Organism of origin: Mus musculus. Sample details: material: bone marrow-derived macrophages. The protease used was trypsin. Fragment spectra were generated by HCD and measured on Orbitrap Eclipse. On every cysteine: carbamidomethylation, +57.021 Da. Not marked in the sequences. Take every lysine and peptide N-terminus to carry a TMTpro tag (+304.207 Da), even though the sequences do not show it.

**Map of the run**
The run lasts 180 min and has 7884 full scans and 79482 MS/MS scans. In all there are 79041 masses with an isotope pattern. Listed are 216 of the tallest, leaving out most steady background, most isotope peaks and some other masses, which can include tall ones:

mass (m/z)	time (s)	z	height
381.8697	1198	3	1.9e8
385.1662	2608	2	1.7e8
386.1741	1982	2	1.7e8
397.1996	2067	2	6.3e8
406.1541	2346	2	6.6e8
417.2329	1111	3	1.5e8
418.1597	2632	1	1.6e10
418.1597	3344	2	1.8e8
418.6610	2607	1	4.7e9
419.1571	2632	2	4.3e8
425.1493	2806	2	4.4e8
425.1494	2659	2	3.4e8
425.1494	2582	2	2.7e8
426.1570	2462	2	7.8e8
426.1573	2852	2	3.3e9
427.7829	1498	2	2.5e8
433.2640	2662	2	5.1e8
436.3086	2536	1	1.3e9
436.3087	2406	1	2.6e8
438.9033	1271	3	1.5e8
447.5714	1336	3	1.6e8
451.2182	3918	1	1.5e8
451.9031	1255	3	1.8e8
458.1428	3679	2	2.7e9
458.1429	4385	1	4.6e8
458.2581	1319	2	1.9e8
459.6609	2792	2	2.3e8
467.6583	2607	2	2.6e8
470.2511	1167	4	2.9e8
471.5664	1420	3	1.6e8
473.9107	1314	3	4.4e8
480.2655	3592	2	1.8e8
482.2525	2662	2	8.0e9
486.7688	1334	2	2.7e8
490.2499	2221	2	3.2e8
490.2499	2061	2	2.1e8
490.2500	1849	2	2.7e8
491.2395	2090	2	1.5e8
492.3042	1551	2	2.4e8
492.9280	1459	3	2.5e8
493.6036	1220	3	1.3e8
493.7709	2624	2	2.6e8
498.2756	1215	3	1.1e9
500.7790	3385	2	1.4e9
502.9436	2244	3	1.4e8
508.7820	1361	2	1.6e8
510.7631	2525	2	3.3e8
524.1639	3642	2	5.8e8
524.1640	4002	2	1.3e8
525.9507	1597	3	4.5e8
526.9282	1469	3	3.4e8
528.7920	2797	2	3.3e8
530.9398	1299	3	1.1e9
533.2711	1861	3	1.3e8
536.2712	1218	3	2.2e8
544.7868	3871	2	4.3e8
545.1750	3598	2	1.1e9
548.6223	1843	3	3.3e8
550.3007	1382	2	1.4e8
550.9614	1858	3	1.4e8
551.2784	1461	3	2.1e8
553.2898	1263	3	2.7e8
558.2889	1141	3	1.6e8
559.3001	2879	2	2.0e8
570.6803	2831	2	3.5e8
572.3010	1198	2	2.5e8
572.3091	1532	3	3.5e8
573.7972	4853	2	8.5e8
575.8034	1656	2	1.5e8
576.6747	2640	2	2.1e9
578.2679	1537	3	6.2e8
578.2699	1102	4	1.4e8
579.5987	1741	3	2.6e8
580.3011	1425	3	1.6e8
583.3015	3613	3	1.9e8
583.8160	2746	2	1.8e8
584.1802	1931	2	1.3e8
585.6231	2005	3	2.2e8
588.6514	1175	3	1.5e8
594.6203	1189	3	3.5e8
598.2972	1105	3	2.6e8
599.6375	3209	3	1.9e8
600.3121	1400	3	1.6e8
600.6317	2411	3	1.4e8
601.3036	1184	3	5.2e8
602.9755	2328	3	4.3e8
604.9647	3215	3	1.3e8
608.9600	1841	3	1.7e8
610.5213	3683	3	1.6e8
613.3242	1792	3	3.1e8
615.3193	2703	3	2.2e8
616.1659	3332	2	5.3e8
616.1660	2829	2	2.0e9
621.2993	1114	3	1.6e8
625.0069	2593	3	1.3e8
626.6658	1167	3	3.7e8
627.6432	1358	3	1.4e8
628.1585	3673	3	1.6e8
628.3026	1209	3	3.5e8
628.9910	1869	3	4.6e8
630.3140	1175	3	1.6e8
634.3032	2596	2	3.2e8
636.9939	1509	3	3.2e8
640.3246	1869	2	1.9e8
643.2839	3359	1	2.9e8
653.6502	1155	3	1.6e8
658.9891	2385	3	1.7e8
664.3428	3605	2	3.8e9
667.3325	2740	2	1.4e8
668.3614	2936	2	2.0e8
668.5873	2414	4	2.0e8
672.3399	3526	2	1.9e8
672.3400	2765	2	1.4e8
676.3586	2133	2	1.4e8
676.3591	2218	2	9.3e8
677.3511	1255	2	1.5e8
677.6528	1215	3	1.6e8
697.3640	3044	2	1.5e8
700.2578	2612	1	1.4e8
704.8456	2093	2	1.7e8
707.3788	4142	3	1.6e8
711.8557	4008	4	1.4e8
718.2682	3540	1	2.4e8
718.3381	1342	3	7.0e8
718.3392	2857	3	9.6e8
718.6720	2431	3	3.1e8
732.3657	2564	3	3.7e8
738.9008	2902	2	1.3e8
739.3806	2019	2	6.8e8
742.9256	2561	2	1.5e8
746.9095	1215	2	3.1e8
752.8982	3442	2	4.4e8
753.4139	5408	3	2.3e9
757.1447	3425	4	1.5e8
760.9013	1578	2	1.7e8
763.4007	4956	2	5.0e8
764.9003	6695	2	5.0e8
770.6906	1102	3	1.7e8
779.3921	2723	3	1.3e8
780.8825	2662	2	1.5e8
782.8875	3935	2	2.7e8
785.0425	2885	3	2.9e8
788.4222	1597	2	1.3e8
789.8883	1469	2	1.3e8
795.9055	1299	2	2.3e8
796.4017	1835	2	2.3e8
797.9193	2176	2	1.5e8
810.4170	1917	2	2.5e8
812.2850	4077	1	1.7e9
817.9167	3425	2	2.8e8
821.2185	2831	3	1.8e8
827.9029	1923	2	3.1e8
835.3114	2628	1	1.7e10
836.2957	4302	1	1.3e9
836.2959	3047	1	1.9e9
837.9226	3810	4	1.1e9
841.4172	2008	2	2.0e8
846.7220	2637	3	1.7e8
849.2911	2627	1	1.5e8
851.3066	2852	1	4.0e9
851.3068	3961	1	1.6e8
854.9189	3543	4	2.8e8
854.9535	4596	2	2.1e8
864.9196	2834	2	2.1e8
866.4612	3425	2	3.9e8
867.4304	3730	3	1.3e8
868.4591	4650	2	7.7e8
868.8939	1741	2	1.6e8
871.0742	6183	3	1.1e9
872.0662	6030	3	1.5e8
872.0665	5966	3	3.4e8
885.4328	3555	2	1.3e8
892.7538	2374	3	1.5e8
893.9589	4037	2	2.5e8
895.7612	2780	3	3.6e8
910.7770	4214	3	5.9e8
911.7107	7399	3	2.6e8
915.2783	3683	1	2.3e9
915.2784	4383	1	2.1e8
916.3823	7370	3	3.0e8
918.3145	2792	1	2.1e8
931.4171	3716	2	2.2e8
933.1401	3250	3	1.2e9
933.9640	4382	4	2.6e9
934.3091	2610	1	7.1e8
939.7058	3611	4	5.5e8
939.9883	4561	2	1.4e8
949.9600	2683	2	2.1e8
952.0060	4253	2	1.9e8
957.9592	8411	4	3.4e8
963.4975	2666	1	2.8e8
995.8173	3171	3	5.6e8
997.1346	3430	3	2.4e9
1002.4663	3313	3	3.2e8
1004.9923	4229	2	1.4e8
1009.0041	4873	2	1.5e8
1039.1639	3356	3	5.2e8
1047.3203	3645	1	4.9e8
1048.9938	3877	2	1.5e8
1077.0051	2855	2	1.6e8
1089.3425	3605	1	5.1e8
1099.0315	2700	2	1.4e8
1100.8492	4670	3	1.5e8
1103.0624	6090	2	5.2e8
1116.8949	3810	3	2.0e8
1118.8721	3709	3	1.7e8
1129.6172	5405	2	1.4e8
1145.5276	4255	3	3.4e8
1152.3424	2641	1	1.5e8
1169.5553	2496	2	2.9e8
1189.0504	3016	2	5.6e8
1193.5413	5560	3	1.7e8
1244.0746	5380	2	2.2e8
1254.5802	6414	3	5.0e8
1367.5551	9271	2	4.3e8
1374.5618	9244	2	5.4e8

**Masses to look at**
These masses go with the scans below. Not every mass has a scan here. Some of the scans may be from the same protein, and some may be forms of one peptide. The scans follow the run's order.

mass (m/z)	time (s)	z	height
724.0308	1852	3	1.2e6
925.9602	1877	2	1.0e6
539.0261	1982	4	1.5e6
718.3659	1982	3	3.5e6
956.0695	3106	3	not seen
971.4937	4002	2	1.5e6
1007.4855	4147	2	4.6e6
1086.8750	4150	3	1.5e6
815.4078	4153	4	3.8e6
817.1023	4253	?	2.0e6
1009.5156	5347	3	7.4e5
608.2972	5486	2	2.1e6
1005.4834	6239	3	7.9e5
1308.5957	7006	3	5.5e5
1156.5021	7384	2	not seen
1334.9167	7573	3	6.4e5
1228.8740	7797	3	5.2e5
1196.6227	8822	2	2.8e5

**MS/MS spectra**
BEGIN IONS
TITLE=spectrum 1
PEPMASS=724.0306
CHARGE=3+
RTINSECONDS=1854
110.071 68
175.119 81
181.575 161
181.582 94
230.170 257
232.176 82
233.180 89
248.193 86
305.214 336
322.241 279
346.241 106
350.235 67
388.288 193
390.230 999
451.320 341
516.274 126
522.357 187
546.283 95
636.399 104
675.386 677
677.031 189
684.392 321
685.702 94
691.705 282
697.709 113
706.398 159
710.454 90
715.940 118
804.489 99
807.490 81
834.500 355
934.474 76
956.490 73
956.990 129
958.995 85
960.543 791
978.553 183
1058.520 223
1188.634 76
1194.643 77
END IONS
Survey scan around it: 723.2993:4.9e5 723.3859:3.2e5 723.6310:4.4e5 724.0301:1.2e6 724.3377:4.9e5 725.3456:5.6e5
Candidate sequences:
1) Y(ph)RQQTSEQEGGAK (0.45)
2) YRQQTS(ph)EQEGGAK (0.35)
3) YRQQT(ph)SEQEGGAK (0.10)
What each peak is (best match): 305.21 cleaved tag, 451.32 y(1), 522.36 y(2), 546.28 y(8)-H2O^2, 636.40 y(4)

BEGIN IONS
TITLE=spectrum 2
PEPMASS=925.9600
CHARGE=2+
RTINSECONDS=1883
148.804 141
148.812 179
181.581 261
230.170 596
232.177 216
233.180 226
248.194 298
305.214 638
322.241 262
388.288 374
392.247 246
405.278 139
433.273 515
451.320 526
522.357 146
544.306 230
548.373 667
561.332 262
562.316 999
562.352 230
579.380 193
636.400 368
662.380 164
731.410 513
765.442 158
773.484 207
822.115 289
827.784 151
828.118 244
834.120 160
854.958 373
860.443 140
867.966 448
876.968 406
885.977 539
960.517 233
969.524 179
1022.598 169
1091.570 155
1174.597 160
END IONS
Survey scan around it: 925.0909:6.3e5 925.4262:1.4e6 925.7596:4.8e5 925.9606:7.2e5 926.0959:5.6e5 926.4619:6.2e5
Candidate sequences:
1) QQTS(ph)EQEGGAK (0.99)
What each peak is: 305.21 cleaved tag, 405.28 a(1), 433.27 b(1), 451.32 y(1), 522.36 y(2), 544.31 b(2)-NH3, 561.33 b(2), 562.35 y(3)-NH3, 579.38 y(3), 636.40 y(4), 662.38 b(3), 765.44 y(5), 860.44 b(5)-H3PO4, 876.97 prec-H3PO4^2, 1091.57 y(8)-H3PO4

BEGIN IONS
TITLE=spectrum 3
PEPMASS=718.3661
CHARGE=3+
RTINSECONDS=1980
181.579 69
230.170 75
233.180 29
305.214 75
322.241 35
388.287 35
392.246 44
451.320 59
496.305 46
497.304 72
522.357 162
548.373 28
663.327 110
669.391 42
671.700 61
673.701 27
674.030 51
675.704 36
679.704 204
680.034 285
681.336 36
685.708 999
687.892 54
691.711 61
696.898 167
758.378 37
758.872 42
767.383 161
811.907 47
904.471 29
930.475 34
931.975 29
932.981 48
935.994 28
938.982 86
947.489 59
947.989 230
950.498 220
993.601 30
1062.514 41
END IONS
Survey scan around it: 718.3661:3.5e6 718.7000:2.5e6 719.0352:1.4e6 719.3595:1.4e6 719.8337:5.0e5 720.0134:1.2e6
Candidate sequences:
1) SS(ph)SDAGRDRLSDAK (0.50)
2) SSS(ph)DAGRDRLSDAK (0.45)
What each peak is (best match): 305.21 cleaved tag, 392.25 b(1), 451.32 y(1), 497.30 y(6)^2, 522.36 y(2), 663.33 b(4)-H3PO4, 685.71 prec-H3PO4^3, 687.89 y(10)-H2O^2, 696.90 y(10)^2, 767.38 b(12)-H3PO4^2, 947.49 b(7)-H3PO4, 993.60 y(6), 1062.51 b(8)-H3PO4

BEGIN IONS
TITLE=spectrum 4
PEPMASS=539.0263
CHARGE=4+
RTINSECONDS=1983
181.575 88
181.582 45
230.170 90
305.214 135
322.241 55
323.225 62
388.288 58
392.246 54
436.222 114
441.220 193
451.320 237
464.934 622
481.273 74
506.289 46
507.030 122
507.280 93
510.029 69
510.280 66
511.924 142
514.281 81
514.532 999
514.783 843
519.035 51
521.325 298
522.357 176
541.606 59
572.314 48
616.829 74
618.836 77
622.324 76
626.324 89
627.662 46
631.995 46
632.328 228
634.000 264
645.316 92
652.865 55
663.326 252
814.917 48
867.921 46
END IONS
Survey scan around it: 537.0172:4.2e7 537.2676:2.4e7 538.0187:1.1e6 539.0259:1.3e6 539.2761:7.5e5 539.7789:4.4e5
Candidate sequences:
1) SS(ph)SDAGRDRLSDAK (0.35)
2) SSS(ph)DAGRDRLSDAK (0.30)
3) SSSDAGRDRLS(ph)DAK (0.20)
What each peak is (best match): 305.21 cleaved tag, 392.25 b(1), 451.32 y(1), 464.93 y(10)^3, 514.53 prec-H3PO4^4, 514.78 prec-H3PO4^4 M+1, 522.36 y(2), 652.87 y(9)-NH3^2, 663.33 b(4)-H3PO4

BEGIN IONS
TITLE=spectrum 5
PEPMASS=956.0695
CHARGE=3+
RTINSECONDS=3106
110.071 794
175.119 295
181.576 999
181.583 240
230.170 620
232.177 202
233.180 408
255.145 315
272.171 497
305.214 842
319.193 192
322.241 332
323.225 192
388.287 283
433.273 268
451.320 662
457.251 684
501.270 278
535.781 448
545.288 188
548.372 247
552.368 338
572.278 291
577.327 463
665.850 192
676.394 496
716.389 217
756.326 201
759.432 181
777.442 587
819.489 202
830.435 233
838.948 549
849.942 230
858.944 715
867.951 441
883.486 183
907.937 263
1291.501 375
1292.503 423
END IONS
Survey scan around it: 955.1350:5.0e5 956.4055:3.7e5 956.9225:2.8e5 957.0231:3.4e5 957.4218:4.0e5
Candidate sequences:
1) GSQVTHSSLEM(ox)PCYDS(ph)DDANPR (0.95)
What each peak is: 110.07 Imm-H, 175.12 y(1), 255.15 y(2)-NH3, 272.17 y(2), 305.21 cleaved tag, 457.25 y(4), 501.27 b(7)^2, 535.78 b(8)-H2O^2, 572.28 y(5), 577.33 b(3), 665.85 b(10)^2, 676.39 b(4), 756.33 y(7)-H3PO4, 759.43 b(5)-H2O, 777.44 b(5), 1291.50 y(11)-H3PO4, 1292.50 y(11)-H3PO4 M+1

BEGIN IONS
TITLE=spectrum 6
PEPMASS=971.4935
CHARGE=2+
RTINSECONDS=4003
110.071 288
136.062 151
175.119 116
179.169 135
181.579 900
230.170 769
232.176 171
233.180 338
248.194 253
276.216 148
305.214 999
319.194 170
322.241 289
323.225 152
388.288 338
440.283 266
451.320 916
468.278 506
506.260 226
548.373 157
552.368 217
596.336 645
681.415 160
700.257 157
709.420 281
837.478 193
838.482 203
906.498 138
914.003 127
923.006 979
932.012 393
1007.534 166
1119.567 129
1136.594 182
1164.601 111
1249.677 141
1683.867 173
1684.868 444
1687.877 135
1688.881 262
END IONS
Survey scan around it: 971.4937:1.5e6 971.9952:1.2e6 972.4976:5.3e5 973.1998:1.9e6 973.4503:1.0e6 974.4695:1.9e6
Candidate sequences:
1) YQLQS(ph)QEETK (0.99)
What each peak is: 305.21 cleaved tag, 440.28 a(1), 451.32 y(1), 468.28 b(1), 552.37 y(2), 596.34 b(2), 681.42 y(3), 709.42 b(3), 837.48 b(4), 838.48 b(4) M+1, 906.50 b(5)-H3PO4, 1007.53 y(6)-H3PO4

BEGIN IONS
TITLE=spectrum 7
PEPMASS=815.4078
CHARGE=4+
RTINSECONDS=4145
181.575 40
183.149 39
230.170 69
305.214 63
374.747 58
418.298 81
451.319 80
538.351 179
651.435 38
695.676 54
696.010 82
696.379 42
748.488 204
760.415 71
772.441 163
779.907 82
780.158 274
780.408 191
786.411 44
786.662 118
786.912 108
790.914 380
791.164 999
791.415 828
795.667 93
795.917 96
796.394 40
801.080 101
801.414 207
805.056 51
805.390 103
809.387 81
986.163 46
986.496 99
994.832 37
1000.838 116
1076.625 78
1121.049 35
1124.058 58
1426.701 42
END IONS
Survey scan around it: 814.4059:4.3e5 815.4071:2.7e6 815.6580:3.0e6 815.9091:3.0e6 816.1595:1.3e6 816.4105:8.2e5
Candidate sequences:
1) LGTS(ph)DGEEERQEPRVDAGAEPISK (0.50)
2) LGT(ph)SDGEEERQEPRVDAGAEPISK (0.40)
What each peak is (best match): 305.21 cleaved tag, 374.75 y(4)^2, 418.30 b(1), 451.32 y(1), 538.35 y(2), 651.44 y(3), 748.49 y(4), 760.42 b(5)-H3PO4, 772.44 y(12)^2, 790.91 prec-H3PO4^4, 791.16 prec-H3PO4^4 M+1, 791.42 prec-H3PO4^4 M+2, 801.08 y(19)^3, 801.41 y(19)^3 M+1, 809.39 b(12)-H3PO4^2, 1076.63 y(8)

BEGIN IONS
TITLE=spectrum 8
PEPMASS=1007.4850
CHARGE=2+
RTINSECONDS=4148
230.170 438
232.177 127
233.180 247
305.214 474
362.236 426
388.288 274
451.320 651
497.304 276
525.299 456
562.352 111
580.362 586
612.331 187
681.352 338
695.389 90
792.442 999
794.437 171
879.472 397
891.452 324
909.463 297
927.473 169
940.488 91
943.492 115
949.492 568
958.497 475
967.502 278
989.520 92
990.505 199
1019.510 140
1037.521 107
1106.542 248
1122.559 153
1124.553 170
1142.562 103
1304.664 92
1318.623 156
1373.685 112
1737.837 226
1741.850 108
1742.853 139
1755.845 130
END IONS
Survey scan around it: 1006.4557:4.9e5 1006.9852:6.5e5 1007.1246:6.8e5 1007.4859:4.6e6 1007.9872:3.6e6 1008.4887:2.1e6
Candidate sequences:
1) GYSS(ph)LDQSPDEK (0.99)
What each peak is: 305.21 cleaved tag, 362.24 b(1), 451.32 y(1), 497.30 a(2), 525.30 b(2), 562.35 y(2)-H2O, 580.36 y(2), 612.33 b(3), 681.35 b(4)-H3PO4, 695.39 y(3), 792.44 y(4), 794.44 b(5)-H3PO4, 879.47 y(5), 909.46 b(6)-H3PO4, 958.50 prec-H3PO4^2, 989.52 y(6)-H2O, 990.51 y(6)-NH3, 1037.52 b(7)-H3PO4, 1122.56 y(7), 1124.55 b(8)-H3PO4, 1304.66 y(9)-H3PO4

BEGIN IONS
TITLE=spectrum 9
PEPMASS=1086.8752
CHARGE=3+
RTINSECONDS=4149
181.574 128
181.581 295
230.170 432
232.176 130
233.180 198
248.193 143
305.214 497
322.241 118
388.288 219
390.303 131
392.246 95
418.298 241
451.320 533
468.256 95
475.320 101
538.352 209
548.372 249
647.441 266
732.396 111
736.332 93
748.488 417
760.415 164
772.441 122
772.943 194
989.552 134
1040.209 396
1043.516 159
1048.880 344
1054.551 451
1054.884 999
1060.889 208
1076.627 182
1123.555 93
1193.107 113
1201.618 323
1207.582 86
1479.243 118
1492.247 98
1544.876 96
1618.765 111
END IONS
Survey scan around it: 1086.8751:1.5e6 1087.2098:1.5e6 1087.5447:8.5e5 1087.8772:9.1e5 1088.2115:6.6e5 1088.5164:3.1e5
Candidate sequences:
1) LGTS(ph)DGEEERQEPRVDAGAEPISK (0.55)
2) LGT(ph)SDGEEERQEPRVDAGAEPISK (0.30)
What each peak is (best match): 305.21 cleaved tag, 390.30 a(1), 418.30 b(1), 451.32 y(1), 468.26 internal PRVD, 475.32 b(2), 538.35 y(2), 548.37 a(3), 748.49 y(4), 760.42 b(5)-H3PO4, 772.44 y(12)^2, 772.94 y(12)^2 M+1, 1076.63 y(8)

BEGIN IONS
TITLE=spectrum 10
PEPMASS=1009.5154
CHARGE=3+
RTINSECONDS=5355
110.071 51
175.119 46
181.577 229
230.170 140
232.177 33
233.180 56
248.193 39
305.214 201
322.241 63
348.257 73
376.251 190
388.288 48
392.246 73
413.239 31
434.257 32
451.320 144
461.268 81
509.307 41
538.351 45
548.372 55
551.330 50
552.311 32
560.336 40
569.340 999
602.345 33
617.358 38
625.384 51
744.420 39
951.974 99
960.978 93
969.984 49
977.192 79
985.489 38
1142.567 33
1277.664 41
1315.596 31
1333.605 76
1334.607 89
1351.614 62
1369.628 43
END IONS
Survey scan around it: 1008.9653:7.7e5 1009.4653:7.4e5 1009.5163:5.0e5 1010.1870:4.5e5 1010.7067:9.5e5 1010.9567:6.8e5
Candidate sequences:
1) APEAAVS(ph)DDGKSDDELLSSK (0.75)
2) APEAAVSDDGKS(ph)DDELLSSK (0.15)
What each peak is (best match): 305.21 cleaved tag, 348.26 a(1), 376.25 b(1), 451.32 y(1), 538.35 y(2), 602.35 b(3), 625.38 y(3), 744.42 b(5), 1142.57 b(9)-H3PO4

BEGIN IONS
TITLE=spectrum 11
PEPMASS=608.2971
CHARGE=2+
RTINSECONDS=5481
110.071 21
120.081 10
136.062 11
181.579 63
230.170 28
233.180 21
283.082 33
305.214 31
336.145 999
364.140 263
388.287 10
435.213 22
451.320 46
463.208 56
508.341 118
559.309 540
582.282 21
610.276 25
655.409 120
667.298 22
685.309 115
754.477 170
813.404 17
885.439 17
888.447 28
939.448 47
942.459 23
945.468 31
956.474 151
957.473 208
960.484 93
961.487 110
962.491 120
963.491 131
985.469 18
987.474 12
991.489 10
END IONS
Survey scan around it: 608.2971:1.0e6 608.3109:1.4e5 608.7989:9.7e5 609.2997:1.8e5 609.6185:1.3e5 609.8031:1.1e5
Candidate sequences: no confident match

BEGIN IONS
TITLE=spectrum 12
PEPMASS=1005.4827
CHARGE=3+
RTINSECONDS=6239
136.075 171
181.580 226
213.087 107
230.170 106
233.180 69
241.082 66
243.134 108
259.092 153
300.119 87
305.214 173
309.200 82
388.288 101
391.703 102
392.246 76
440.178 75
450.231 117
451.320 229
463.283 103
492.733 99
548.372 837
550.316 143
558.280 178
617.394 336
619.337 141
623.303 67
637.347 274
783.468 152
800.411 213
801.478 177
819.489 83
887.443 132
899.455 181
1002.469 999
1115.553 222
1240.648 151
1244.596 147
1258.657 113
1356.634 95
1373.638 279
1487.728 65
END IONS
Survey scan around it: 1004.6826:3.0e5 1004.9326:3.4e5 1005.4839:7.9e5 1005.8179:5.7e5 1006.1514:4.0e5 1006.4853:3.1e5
Candidate sequences:
1) SASSYSDIEEIATPDSSAPSS(ph)PK (0.99)
What each peak is: 136.08 Imm-Y, 213.09 internal PD, 241.08 internal EE-H2O, 243.13 internal IE, 259.09 internal EE, 300.12 internal PDS, 305.21 cleaved tag, 309.20 y(3)-H3PO4^2, 392.25 b(1), 450.23 y(5)^2, 451.32 y(1), 463.28 b(2), 548.37 y(2), 550.32 b(3), 617.39 y(3)-H3PO4, 619.34 b(4)-H2O, 637.35 b(4), 800.41 b(5), 801.48 y(5)-H3PO4, 887.44 b(6), 899.46 y(5), 1002.47 b(7), 1115.55 b(8), 1244.60 b(9), 1258.66 y(10)-H3PO4, 1356.63 y(10), 1373.64 b(10)

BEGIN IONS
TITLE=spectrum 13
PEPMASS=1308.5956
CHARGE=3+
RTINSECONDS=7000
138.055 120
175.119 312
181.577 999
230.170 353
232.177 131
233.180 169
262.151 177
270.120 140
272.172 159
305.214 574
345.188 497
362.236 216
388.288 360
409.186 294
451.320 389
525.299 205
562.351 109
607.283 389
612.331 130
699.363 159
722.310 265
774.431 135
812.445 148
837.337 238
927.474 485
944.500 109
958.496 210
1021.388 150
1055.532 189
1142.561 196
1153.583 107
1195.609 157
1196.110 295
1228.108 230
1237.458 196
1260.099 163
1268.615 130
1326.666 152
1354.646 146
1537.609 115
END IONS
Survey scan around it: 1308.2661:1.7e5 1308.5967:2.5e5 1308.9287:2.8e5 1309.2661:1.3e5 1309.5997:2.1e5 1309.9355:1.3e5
Candidate sequences:
1) GYSSLDQSPDEKPLVALDTDS(ph)DDDFDM(ox)SR via the M+1 peak (0.60)
2) GYSSLDQSPDEKPLVALDT(ph)DSDDDFDM(ox)SR via the M+1 peak (0.30)
What each peak is (best match): 175.12 y(1), 262.15 y(2), 305.21 cleaved tag, 345.19 y(3)-CH4SO, 362.24 b(1), 409.19 y(3), 525.30 b(2), 607.28 y(5)-CH4SO, 612.33 b(3), 699.36 b(4), 722.31 y(6)-CH4SO, 774.43 internal PDEK, 812.45 b(5), 837.34 y(7)-CH4SO, 927.47 b(6), 958.50 b(12)^2, 1055.53 b(7), 1142.56 b(8), 1354.65 b(10)

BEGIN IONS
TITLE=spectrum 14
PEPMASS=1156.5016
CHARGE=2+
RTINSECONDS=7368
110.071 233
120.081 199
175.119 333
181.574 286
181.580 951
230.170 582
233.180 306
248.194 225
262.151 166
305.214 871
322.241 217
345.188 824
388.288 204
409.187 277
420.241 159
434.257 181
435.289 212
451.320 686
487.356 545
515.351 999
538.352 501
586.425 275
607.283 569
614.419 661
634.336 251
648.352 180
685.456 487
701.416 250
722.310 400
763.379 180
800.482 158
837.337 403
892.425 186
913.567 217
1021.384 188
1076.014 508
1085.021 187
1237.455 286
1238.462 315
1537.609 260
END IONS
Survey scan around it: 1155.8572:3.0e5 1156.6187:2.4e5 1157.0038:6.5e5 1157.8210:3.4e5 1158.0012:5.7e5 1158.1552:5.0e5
Candidate sequences:
1) PLVALDT(ph)DSDDDFDM(ox)SR (0.60)
2) PLVALDTDS(ph)DDDFDM(ox)SR (0.25)
What each peak is (best match): 120.08 Imm-F, 175.12 y(1), 262.15 y(2), 305.21 cleaved tag, 345.19 y(3)-CH4SO, 409.19 y(3), 487.36 a(2), 515.35 b(2), 586.43 a(3), 607.28 y(5)-CH4SO, 614.42 b(3), 685.46 b(4), 722.31 y(6)-CH4SO, 837.34 y(7)-CH4SO, 913.57 b(6)

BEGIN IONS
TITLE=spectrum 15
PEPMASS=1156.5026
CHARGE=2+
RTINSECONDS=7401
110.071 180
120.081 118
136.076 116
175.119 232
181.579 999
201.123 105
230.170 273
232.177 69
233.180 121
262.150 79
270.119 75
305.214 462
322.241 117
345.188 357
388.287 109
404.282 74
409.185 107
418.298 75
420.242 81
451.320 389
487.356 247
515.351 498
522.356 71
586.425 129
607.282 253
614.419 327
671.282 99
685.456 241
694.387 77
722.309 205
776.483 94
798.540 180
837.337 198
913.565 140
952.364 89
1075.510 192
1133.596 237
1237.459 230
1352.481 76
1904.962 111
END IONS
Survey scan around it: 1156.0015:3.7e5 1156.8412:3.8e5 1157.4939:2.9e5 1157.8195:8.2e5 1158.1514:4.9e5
Candidate sequences:
1) PLVALDT(ph)DSDDDFDM(ox)SR (0.70)
2) PLVALDTDS(ph)DDDFDM(ox)SR (0.30)
What each peak is (best match): 120.08 Imm-F, 175.12 y(1), 262.15 y(2), 305.21 cleaved tag, 345.19 y(3)-CH4SO, 409.19 y(3), 487.36 a(2), 515.35 b(2), 586.43 a(3), 607.28 y(5)-CH4SO, 614.42 b(3), 671.28 y(5), 685.46 b(4), 722.31 y(6)-CH4SO, 798.54 b(5), 837.34 y(7)-CH4SO, 913.57 b(6), 952.36 y(8)-CH4SO

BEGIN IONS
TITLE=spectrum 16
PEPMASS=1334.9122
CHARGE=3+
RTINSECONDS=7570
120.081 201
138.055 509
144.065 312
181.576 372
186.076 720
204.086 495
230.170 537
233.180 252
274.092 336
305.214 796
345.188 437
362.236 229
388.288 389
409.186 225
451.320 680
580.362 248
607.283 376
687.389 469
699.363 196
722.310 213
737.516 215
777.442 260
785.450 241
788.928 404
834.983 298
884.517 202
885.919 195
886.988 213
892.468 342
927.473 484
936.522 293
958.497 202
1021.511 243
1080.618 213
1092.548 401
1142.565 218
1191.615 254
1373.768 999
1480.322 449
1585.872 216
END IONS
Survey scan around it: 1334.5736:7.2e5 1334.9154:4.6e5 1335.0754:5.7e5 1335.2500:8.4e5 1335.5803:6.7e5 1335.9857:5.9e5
Candidate sequences:
1) GYSSLDQSPDEKPLVALDT(ph)DS(ph)DDDFDM(ox)SR (0.50)
What each peak is: 120.08 Imm-F, 305.21 cleaved tag, 345.19 y(3)-CH4SO, 362.24 b(1), 409.19 y(3), 607.28 y(5)-CH4SO, 699.36 b(4), 722.31 y(6)-CH4SO, 927.47 b(6), 958.50 b(12)^2, 1142.57 b(8)

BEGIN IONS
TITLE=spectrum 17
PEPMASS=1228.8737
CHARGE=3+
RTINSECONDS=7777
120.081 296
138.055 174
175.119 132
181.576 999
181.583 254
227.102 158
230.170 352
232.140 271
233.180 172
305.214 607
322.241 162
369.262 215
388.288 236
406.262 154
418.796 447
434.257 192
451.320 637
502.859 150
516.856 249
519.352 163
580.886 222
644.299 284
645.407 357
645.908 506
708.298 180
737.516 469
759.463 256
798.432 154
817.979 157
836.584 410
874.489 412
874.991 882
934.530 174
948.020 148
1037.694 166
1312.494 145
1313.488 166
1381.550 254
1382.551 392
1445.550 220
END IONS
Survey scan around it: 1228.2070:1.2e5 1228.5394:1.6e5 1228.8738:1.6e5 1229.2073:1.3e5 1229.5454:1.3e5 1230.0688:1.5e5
Candidate sequences:
1) KVPVQEIDDDFFPS(ph)S(ph)EEEDEAM(ox)EGR via the M+2 peak (0.90)
What each peak is: 120.08 Imm-F, 175.12 y(1), 232.14 y(2), 305.21 cleaved tag, 369.26 b(1)^2, 418.80 b(2)^2, 516.86 b(4)^2, 580.89 b(5)^2, 644.30 y(6)-CH4SO, 645.41 b(6)^2, 645.91 b(6)^2 M+1, 708.30 y(6), 737.52 b(1), 759.46 b(8)^2, 836.58 b(2), 874.49 b(10)^2, 874.99 b(10)^2 M+1, 948.02 b(11)^2

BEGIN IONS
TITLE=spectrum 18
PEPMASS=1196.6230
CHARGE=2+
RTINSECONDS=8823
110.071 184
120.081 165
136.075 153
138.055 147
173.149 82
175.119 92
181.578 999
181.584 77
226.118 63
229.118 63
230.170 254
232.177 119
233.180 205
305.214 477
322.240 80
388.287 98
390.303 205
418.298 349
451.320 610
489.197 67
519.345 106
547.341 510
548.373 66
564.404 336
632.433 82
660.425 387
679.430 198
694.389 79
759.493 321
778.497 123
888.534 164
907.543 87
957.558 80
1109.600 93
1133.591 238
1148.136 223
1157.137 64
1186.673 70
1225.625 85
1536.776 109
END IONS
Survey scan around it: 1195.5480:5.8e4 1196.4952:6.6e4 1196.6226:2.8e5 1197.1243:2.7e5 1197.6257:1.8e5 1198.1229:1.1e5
Candidate sequences:
1) LELVES(ph)LDSDEVDLK (0.98)
What each peak is: 229.12 internal VE, 305.21 cleaved tag, 390.30 a(1), 418.30 b(1), 451.32 y(1), 519.35 a(2), 547.34 b(2), 564.40 y(2), 632.43 a(3), 660.43 b(3), 679.43 y(3), 759.49 b(4), 778.50 y(4), 888.53 b(5), 907.54 y(5), 957.56 b(6)-H3PO4, 1109.60 y(7)

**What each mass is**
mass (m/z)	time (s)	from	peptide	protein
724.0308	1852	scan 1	Y(ph)RQQTSEQEGGAK (site uncertain)	Ercc6
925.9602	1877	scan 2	QQTS(ph)EQEGGAK	Ercc6
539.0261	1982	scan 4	SS(ph)SDAGRDRLSDAK (site uncertain)	Nav1
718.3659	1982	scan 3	SS(ph)SDAGRDRLSDAK (site uncertain)	Nav1
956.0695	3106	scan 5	GSQVTHSSLEM(ox)PCYDS(ph)DDANPR	Nav1
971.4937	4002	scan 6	YQLQS(ph)QEETK	Nav1
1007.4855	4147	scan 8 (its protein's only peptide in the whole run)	GYSS(ph)LDQSPDEK	Fam219a (rests on one peptide)
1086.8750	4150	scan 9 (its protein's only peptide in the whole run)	LGTS(ph)DGEEERQEPRVDAGAEPISK (site uncertain)	Trmt10a (rests on one peptide)
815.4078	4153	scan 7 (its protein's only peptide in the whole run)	LGTS(ph)DGEEERQEPRVDAGAEPISK (site uncertain)	Trmt10a (rests on one peptide)
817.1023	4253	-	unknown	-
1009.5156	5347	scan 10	APEAAVS(ph)DDGKSDDELLSSK (site uncertain)	Nav1
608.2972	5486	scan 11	unknown	-
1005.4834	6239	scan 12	SASSYSDIEEIATPDSSAPSS(ph)PK	Nav1
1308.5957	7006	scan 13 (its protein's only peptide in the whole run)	GYSSLDQSPDEKPLVALDTDS(ph)DDDFDM(ox)SR via the M+1 peak (site uncertain)	Fam219a (rests on one peptide)
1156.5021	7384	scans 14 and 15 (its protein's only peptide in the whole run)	PLVALDT(ph)DSDDDFDM(ox)SR (site uncertain)	Fam219a (rests on one peptide)
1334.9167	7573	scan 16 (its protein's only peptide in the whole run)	GYSSLDQSPDEKPLVALDT(ph)DS(ph)DDDFDM(ox)SR (uncertain)	Fam219a, if the peptide is right (rests on one peptide)
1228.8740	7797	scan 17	KVPVQEIDDDFFPS(ph)S(ph)EEEDEAM(ox)EGR via the M+2 peak	Ercc6
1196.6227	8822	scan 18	LELVES(ph)LDSDEVDLK	Nav1

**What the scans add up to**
- Scans 1, 2 and 17: 3 peptides of DNA excision repair protein ERCC-6 (Ercc6, F8VPZ5). These scans cover residues 415-439 and 1222-1234 of its 1481 residues.
- Scans 3, 4, 5, 6, 10, 12 and 18: 6 peptides of Neuron navigator 1 (Nav1, Q8CH77). These scans cover residues 191-210, 284-305, 375-389, 580-593, 948-957 and 1231-1253 of its 1875 residues.
- Scans 8, 13, 14 and 15: 3 peptides of Protein FAM219A (Fam219a, Q9D772). These scans cover residues 67-95 of its 157 residues. Scan 16 may belong here too.